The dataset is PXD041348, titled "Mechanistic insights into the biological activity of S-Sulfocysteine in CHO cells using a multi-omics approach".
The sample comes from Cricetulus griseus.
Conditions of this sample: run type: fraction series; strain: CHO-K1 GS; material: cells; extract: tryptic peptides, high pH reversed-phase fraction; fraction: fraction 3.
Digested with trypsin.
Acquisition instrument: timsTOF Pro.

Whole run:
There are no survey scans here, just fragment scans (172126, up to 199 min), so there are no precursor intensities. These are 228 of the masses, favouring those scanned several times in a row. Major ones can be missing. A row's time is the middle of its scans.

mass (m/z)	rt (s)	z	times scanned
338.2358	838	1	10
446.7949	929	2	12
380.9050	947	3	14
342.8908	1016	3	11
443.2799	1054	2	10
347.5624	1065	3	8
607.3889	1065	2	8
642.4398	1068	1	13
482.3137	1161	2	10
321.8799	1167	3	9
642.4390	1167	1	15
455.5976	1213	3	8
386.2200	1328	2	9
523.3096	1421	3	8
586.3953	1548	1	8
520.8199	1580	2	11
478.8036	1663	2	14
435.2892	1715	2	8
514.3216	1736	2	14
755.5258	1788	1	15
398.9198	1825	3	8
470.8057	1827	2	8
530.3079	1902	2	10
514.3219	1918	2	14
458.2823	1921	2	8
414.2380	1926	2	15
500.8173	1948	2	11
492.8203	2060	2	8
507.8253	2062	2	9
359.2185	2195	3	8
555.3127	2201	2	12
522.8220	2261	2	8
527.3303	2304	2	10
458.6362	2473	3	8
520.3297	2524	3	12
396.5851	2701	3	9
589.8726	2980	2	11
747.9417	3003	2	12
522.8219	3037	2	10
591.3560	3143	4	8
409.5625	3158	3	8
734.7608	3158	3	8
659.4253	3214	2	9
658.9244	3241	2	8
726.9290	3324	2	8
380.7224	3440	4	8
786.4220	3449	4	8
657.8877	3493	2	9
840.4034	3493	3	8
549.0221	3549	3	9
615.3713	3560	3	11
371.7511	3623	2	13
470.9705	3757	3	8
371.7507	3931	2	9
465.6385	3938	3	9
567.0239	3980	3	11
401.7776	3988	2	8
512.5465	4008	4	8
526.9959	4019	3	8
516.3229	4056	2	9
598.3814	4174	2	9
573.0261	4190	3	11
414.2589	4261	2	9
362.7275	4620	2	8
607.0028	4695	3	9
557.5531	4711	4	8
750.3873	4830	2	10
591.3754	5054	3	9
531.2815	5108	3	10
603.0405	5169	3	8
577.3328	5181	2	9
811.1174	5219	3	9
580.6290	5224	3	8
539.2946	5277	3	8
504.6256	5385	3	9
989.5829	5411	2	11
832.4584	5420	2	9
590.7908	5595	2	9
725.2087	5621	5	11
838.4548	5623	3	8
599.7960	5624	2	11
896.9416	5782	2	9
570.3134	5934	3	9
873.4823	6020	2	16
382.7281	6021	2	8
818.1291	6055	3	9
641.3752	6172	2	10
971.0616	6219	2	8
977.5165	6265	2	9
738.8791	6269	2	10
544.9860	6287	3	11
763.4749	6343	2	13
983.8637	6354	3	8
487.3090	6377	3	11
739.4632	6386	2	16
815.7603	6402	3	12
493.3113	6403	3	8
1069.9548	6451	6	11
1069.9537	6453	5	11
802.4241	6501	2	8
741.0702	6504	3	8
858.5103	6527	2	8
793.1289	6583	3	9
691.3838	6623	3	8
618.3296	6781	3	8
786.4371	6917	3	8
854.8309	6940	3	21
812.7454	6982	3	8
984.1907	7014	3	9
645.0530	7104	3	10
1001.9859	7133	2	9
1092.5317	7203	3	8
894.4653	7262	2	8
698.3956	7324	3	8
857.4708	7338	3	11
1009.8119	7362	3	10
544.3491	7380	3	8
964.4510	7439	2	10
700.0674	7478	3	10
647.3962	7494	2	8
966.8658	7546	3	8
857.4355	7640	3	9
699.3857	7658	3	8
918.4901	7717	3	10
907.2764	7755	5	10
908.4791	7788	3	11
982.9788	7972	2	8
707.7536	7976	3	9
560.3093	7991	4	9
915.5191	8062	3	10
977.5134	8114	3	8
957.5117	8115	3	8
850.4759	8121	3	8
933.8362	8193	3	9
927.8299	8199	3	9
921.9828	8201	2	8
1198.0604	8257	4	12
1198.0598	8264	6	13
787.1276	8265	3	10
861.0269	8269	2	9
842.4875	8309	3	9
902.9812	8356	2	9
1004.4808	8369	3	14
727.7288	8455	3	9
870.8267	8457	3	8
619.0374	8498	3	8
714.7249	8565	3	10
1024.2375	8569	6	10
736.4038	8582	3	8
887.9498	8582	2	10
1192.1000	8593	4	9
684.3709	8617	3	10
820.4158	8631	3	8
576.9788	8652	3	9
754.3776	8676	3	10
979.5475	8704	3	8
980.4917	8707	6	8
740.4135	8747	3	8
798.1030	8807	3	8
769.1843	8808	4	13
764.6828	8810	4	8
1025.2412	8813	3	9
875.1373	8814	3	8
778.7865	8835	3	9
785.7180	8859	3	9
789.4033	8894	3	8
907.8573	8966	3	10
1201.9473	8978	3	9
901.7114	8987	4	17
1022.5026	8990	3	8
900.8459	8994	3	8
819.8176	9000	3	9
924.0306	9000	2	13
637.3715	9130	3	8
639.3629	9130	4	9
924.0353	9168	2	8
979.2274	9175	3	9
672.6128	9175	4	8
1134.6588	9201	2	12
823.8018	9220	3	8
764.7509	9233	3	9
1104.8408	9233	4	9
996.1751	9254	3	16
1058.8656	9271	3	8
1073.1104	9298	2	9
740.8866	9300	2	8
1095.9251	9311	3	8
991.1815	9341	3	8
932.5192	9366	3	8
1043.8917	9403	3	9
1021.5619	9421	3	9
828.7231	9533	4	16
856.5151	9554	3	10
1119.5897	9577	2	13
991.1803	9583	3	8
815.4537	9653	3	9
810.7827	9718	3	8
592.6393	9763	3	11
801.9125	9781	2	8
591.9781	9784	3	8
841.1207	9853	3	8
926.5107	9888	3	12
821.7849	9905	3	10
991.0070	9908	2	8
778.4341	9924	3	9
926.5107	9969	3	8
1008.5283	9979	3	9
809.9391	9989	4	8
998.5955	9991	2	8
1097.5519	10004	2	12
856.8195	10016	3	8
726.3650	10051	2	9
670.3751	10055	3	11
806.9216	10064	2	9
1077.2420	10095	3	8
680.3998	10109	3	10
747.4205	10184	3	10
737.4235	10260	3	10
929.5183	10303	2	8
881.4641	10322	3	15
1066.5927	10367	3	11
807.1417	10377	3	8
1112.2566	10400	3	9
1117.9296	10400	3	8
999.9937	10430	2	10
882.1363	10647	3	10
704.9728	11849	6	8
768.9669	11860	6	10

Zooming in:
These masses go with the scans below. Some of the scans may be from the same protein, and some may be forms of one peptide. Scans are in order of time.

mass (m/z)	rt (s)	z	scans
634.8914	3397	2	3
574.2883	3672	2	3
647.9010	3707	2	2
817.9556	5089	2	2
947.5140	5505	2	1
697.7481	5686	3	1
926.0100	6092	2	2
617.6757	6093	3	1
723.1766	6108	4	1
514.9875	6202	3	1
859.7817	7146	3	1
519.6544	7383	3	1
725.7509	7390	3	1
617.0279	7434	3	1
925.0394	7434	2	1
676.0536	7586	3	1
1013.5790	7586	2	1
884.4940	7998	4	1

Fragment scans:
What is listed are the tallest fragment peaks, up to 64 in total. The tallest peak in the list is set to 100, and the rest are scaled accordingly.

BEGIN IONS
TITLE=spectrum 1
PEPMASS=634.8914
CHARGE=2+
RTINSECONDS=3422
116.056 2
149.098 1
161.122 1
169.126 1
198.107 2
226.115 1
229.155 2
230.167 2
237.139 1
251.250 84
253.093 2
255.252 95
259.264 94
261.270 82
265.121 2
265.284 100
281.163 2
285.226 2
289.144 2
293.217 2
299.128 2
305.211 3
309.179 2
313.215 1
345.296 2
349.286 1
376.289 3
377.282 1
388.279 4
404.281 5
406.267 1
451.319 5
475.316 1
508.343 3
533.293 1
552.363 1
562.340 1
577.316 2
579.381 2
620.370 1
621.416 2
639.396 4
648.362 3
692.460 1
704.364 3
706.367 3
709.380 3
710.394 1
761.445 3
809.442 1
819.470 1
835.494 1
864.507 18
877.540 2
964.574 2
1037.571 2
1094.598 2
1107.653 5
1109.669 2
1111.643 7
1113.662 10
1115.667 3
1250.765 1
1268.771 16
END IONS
Candidate: (tmtpro)-SGQALGK(tmtpro)
Estimated probability: 90%
From: G patch domain-containing protein 11 (Gpatch11, A0A9J7JUY2)
Matched peaks:
1268.771  p
451.319  y1
305.211  whole tag
761.445  b5
648.362  b4
508.343  y2
877.540  y6
692.460  y4
620.370  a4

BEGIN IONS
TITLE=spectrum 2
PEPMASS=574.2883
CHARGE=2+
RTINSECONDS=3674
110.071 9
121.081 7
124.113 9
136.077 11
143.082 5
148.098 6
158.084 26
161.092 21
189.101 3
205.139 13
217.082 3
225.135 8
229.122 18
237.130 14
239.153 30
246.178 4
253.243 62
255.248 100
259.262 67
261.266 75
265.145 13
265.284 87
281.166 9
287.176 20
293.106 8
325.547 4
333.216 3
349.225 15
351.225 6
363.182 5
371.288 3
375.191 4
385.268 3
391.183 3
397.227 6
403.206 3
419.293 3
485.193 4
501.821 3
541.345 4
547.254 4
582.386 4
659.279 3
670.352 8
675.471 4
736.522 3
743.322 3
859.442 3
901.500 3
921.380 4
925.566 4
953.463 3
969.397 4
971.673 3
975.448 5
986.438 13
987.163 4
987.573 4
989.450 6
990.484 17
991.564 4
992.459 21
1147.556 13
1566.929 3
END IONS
Candidate: unassigned

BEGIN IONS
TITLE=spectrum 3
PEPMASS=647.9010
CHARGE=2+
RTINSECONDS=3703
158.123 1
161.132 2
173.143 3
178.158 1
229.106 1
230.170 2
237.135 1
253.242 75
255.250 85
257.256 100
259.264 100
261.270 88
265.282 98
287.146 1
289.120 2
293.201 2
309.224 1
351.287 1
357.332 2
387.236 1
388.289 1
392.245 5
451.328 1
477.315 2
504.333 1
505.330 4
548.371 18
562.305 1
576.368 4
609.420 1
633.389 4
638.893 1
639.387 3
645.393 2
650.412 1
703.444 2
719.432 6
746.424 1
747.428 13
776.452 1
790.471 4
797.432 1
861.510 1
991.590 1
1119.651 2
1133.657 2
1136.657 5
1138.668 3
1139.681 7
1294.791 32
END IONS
Candidate: (tmtpro)-SLAGNPK(tmtpro)
Estimated probability: 90%
From: SH3 domain-binding glutamic acid-rich-like protein (Sh3bgrl3, G3I3D5)
Matched peaks:
1294.791  p
548.371  y2
747.428  b5
719.432  y4
392.245  b1
633.389  b4
576.368  b3
505.330  b2
790.471  y5
639.387  p-NH3^2+
645.393  y3-NH3
638.893  p-H2O^2+

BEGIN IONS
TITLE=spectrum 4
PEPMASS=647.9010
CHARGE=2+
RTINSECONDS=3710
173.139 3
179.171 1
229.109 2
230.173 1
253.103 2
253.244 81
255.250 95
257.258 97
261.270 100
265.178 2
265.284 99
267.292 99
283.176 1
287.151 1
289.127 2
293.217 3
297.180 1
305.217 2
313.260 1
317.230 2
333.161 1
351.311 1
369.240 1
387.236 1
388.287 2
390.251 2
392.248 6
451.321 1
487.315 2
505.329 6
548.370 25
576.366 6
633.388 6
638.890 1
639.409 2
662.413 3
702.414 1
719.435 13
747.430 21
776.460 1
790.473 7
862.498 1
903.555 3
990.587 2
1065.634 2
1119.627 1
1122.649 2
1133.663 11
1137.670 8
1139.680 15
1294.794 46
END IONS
The same precursor as scan 3 and at about the same time. Shared peaks include that scan's b1, b2, b3, b4, b5, y2, y4 and y5.
Candidate: (tmtpro)-SLAGNPK(tmtpro)
Estimated probability: 90%
From: SH3 domain-binding glutamic acid-rich-like protein (Sh3bgrl3, G3I3D5)
Matched peaks:
1294.794  p
548.370  y2
747.430  b5
719.435  y4
790.473  y5
633.388  b4
576.366  b3
392.248  b1
505.329  b2
662.413  y3
903.555  y6
487.315  b2-H2O
451.321  y1
702.414  y4-NH3
638.890  p-H2O^2+

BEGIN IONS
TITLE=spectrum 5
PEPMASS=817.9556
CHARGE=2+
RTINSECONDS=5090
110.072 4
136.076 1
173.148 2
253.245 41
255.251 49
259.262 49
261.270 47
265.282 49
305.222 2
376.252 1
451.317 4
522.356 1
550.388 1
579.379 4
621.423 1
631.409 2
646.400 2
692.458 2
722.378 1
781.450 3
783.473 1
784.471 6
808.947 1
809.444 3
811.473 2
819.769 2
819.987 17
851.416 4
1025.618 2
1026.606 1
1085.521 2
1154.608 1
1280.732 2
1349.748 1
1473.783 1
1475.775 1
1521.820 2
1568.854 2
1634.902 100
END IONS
Candidate: (tmtpro)-ATNMEYAVK(tmtpro)
Estimated probability: 90%
From: Ribosomal protein S6 kinase (H671_2g6166, A0A061IHF8)
Matched peaks:
1634.902  p
451.317  y1
851.416  b5
809.444  p-NH3^2+
1085.521  b7
722.378  b4
376.252  b1
550.388  y2
621.423  y3
808.947  p-H2O^2+
136.076  imm(Y)

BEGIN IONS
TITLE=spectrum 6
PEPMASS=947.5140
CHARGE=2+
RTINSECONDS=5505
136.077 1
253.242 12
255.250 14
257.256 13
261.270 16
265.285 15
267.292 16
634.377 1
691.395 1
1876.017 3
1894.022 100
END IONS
Candidate: (tmtpro)-ETVGVGSYSVC(cam)K(tmtpro)
Estimated probability: 60%
From: Ribosomal protein S6 kinase (H671_2g6166, A0A061IHF8), if the peptide is right
Matched peaks:
1894.022  p
634.377  b3
136.077  imm(Y)
691.395  b4

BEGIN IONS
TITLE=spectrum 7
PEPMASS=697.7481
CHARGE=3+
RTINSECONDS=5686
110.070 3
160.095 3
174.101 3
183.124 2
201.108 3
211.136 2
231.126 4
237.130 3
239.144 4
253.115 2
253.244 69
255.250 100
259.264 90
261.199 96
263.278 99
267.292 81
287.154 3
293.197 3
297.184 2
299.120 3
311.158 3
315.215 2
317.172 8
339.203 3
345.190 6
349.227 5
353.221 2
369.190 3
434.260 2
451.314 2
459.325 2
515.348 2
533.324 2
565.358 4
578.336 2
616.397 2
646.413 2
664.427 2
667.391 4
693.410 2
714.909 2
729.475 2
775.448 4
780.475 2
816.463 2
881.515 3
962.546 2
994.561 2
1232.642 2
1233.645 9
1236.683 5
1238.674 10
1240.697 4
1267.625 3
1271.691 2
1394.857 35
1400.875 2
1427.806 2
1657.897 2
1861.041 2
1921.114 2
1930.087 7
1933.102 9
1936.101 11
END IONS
Candidate: none found

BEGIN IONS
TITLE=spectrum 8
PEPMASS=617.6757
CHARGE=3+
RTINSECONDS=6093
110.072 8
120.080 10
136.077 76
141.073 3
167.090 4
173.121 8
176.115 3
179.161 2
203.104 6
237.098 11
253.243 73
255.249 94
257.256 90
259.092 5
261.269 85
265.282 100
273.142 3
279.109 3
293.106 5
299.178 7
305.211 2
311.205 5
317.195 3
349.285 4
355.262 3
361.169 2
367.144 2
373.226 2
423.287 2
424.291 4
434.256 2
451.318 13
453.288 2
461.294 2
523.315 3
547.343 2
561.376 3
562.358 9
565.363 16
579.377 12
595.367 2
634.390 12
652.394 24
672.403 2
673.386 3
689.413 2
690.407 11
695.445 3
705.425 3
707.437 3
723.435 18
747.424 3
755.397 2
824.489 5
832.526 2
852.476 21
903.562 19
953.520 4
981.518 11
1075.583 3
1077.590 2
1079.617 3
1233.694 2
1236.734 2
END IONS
Candidate: (tmtpro)-FLSAEEYQQK(tmtpro)
Estimated probability: 99%
From: N-terminal kinase-like protein (Scyl1, G3IGT2)
Matched peaks:
136.077  imm(Y)
652.394  b3
852.476  b5
723.435  b4
565.363  b2
451.318  y1
579.377  y2
634.390  b3-H2O
981.518  b6
690.407  y3-NH3
120.080  imm(F)
424.291  a1
953.520  a6
705.425  b4-H2O
707.437  y3
305.211  whole tag

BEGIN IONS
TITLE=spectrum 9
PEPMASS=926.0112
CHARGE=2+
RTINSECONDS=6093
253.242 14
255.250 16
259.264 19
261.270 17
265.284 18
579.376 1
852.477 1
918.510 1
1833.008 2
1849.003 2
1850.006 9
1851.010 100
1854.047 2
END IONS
Candidate: (tmtpro)-FLSAEEYQQK(tmtpro)
Estimated probability: 60%
From: N-terminal kinase-like protein (Scyl1, G3IGT2), if the peptide is right
Matched peaks:
1851.010  p
852.477  b5
579.376  y2

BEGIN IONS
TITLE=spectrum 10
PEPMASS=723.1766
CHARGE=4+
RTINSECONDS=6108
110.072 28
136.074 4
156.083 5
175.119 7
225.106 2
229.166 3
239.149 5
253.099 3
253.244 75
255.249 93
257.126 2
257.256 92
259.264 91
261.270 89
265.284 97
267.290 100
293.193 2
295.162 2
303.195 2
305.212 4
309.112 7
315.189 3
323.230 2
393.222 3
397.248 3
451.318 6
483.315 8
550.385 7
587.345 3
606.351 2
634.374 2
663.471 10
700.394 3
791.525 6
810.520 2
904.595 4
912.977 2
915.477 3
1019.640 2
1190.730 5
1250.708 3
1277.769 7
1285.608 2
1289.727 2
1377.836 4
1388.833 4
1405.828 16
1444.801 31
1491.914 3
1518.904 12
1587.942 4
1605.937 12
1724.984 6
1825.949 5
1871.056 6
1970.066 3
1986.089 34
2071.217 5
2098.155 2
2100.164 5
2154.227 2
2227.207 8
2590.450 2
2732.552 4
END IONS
Candidate: (tmtpro)-DK(tmtpro)LPQSQLSHQDLQLVK(tmtpro)
Estimated probability: 99%
From: Ribosomal protein S6 kinase (H671_2g6166, A0A061IHF8)
Matched peaks:
1986.089  b12
110.072  imm(H)
1405.828  b7
1518.904  b8
1605.937  b9
663.471  y3
2227.207  b14
483.315  b3^2+
550.385  y2
1277.769  b6
451.318  y1
791.525  y4
1871.056  b11
1724.984  b10-H2O
1190.730  b5
305.212  whole tag
1587.942  b9-H2O
1377.836  a7
700.394  b13^3+
1019.640  y6
634.374  y8-NH3^2+

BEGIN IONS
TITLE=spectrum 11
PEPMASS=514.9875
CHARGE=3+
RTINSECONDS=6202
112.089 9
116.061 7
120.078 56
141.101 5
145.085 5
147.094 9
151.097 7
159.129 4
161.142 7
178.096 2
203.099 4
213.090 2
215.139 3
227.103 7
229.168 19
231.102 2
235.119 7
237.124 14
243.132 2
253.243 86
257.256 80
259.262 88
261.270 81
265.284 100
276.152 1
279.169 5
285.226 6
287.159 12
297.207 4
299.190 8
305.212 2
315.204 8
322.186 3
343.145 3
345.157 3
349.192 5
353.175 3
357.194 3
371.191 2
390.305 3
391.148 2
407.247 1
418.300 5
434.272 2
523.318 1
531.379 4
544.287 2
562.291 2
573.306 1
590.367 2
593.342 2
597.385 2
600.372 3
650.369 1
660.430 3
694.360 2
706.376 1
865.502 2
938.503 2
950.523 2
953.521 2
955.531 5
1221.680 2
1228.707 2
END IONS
Candidate: unassigned

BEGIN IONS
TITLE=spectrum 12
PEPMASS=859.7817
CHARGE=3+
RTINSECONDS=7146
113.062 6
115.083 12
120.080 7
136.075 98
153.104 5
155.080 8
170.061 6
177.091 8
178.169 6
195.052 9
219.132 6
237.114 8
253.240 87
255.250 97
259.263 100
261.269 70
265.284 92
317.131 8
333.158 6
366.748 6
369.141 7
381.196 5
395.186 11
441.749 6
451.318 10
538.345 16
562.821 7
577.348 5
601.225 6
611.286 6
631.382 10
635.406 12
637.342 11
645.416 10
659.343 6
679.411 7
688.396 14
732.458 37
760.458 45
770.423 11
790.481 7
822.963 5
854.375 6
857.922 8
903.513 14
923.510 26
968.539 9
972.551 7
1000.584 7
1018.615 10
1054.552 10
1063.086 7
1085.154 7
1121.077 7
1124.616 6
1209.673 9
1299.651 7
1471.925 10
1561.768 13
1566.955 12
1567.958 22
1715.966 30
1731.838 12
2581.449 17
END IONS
Candidate: (tmtpro)-LGGLDYMYSAQGNGGGPPSK(tmtpro)
Estimated probability: 99%
From: N-terminal kinase-like protein (Scyl1, G3IGT2)
Matched peaks:
136.075  imm(Y)
760.458  b5
732.458  y4
923.510  b6
538.345  y2
903.513  y7
1731.838  b14
635.406  y3
637.342  y11^2+
1054.552  b7
451.318  y1
645.416  b4

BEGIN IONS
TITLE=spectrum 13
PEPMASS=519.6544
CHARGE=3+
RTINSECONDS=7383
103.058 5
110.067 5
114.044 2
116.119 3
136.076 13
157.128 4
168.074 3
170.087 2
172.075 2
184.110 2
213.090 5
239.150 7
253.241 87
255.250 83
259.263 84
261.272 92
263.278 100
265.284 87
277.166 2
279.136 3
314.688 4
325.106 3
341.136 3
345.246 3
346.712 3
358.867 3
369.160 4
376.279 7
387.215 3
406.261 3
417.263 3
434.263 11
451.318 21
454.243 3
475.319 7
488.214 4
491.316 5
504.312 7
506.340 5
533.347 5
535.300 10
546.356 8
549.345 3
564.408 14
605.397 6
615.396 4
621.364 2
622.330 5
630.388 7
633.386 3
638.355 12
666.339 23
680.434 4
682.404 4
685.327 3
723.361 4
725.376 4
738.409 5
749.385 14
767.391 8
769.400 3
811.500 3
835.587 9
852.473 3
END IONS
Candidate: (tmtpro)-ETMTLILK(tmtpro)
Estimated probability: 90%
From: Ribosomal protein S6 kinase (H671_2g6166, A0A061IHF8)
Matched peaks:
666.339  b3
451.318  y1
749.385  b4-H2O
564.408  y2
638.355  a3
434.263  b1
535.300  b2
767.391  b4
406.261  a1

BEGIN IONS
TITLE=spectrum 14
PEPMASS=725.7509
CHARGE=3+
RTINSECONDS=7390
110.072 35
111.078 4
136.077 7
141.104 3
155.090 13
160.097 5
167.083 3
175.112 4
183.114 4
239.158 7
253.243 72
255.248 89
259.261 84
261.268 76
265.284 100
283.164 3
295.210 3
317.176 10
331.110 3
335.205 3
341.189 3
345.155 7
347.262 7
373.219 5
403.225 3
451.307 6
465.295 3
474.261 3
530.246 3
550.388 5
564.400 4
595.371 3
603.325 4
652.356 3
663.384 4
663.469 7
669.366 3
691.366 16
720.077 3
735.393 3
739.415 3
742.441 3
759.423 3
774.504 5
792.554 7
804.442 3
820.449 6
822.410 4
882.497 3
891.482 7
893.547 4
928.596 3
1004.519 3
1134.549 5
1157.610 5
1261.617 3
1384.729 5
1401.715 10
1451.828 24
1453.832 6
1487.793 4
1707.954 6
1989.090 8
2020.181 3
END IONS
Candidate: (tmtpro)-EQELSWGLHQIVK(tmtpro)
Estimated probability: 90%
From: N-terminal kinase-like protein (Scyl1, G3IGT2)
Matched peaks:
110.072  imm(H)
691.366  b3
891.482  b5
663.469  y3
1384.729  b9
550.388  y2
774.504  y4-NH3
804.442  b4
928.596  y5
720.077  p-NH3^3+

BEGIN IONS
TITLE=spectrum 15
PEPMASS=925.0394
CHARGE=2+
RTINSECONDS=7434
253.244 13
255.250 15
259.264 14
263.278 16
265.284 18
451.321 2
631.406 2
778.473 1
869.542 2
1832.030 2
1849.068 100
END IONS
Candidate: (tmtpro)-NLVFSDGYVVK(tmtpro)
Estimated probability: 90%
From: Ribosomal protein S6 kinase (H671_2g6166, A0A061IHF8)
Matched peaks:
1849.068  p
451.321  y1
631.406  b3
869.542  y5
778.473  b4

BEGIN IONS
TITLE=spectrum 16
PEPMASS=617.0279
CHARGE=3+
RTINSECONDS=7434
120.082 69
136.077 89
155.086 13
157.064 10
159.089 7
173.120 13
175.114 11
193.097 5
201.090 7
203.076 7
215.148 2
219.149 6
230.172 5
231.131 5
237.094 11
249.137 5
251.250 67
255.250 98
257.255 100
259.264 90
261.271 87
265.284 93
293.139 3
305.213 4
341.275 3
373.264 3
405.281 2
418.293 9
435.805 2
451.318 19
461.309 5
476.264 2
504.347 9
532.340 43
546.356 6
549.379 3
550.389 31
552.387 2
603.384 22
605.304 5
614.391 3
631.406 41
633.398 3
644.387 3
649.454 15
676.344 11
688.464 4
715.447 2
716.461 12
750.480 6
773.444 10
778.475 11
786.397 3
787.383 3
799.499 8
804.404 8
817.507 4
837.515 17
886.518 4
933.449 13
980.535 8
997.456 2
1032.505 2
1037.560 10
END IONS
The same neutral mass as scan 15, at another charge and at about the same time. The peaks in common include scan 15's b3, b4 and y1.
Candidate: (tmtpro)-NLVFSDGYVVK(tmtpro)
Estimated probability: 99%
From: Ribosomal protein S6 kinase (H671_2g6166, A0A061IHF8)
Matched peaks:
136.077  imm(Y)
120.082  imm(F)
532.340  b2
631.406  b3
550.389  y2
451.318  y1
649.454  y3
778.475  b4
1037.560  b7
504.347  a2
980.535  b6
750.480  a4
305.213  whole tag
Probable second peptide in the scan: (tmtpro)-IQGLTVEQAEAVMR [z=3] - y4 476.264, b2 546.356, y5 605.304, y6 676.344, b4 716.461, y7 804.404, b5 817.507, y8 933.449, y9 1032.505

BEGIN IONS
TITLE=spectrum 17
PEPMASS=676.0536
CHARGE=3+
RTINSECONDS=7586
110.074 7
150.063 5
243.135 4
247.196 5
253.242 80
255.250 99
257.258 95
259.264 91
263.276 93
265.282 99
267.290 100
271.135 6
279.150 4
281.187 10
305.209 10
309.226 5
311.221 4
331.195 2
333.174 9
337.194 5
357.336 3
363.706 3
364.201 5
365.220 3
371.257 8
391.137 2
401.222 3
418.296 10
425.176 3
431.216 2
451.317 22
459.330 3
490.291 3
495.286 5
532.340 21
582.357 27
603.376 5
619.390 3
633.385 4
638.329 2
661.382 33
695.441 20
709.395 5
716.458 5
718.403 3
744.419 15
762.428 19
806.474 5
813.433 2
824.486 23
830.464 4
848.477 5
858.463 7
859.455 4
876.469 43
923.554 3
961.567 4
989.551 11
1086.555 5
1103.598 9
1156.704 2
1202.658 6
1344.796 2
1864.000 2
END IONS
Candidate: (tmtpro)-LNETNLNVELMK(tmtpro)
Estimated probability: 99%
From: N-terminal kinase-like protein (Scyl1, G3IGT2)
Matched peaks:
876.469  b5
661.382  b3
582.357  y2
824.486  y4
451.317  y1
532.340  b2
695.441  y3
762.428  b4
744.419  b4-H2O
989.551  b6
418.296  b1
1103.598  b7
858.463  b5-H2O
1202.658  b8
806.474  y4-H2O
848.477  a5
633.385  a3
923.554  y5

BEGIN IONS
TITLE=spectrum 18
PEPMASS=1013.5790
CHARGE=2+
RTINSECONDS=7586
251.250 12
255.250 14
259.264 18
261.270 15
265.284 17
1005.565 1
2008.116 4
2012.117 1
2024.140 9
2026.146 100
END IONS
Candidate: (tmtpro)-LNETNLNVELMK(tmtpro)
Estimated probability: 60%
From: N-terminal kinase-like protein (Scyl1, G3IGT2), if the peptide is right
Matched peaks:
2026.146  p

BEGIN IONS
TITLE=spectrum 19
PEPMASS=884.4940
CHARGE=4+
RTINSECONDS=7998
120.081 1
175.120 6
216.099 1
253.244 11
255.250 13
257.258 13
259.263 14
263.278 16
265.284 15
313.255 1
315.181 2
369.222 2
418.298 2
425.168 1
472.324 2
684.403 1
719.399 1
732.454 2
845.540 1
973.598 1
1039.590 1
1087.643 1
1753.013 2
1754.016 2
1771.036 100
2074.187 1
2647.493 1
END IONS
Candidate: (tmtpro)-ATGNAVSIFVYDVK(tmtpro)PGAEEQTQVAK(tmtpro)
Estimated probability: 60%
From: N-terminal kinase-like protein (Scyl1, G3IGT2), if the peptide is right
Matched peaks:
732.454  y4-NH3
120.081  imm(F)
719.399  b5
2074.187  b14

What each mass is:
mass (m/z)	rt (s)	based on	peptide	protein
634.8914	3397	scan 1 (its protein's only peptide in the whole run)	(tmtpro)-SGQALGK(tmtpro)	Gpatch11 (rests on one peptide)
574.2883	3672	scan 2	unknown	-
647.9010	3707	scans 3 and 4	(tmtpro)-SLAGNPK(tmtpro)	Sh3bgrl3
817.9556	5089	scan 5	(tmtpro)-ATNMEYAVK(tmtpro)	Ribosomal protein S6 kinase (A0A061IHF8)
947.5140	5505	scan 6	(tmtpro)-ETVGVGSYSVC(cam)K(tmtpro) (uncertain)	Ribosomal protein S6 kinase (A0A061IHF8), if the peptide is right
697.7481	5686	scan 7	unknown	-
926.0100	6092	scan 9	(tmtpro)-FLSAEEYQQK(tmtpro) (uncertain)	Scyl1, if the peptide is right
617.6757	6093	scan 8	(tmtpro)-FLSAEEYQQK(tmtpro)	Scyl1
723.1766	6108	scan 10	(tmtpro)-DK(tmtpro)LPQSQLSHQDLQLVK(tmtpro)	Ribosomal protein S6 kinase (A0A061IHF8)
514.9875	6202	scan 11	unknown	-
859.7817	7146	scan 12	(tmtpro)-LGGLDYMYSAQGNGGGPPSK(tmtpro)	Scyl1
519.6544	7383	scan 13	(tmtpro)-ETMTLILK(tmtpro)	Ribosomal protein S6 kinase (A0A061IHF8)
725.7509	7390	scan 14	(tmtpro)-EQELSWGLHQIVK(tmtpro)	Scyl1
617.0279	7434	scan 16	(tmtpro)-NLVFSDGYVVK(tmtpro)	Ribosomal protein S6 kinase (A0A061IHF8)
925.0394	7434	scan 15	(tmtpro)-NLVFSDGYVVK(tmtpro)	Ribosomal protein S6 kinase (A0A061IHF8)
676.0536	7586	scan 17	(tmtpro)-LNETNLNVELMK(tmtpro)	Scyl1
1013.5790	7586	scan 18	(tmtpro)-LNETNLNVELMK(tmtpro) (uncertain)	Scyl1, if the peptide is right
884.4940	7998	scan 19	(tmtpro)-ATGNAVSIFVYDVK(tmtpro)PGAEEQTQVAK(tmtpro) (uncertain)	Scyl1, if the peptide is right

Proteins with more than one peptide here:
- Scans 5, 10, 13, 15 and 16: 4 peptides of Ribosomal protein S6 kinase (H671_2g6166, A0A061IHF8). These scans cover residues 277-284, 419-429, 447-455 and 687-703 of its 754 residues. Scan 6 may belong here too.
- Scans 8, 12, 14 and 17: 4 peptides of N-terminal kinase-like protein (Scyl1, G3IGT2). These scans cover residues 114-126, 157-176, 340-349 and 419-430 of its 805 residues. Scans 9, 18 and 19 may belong here too.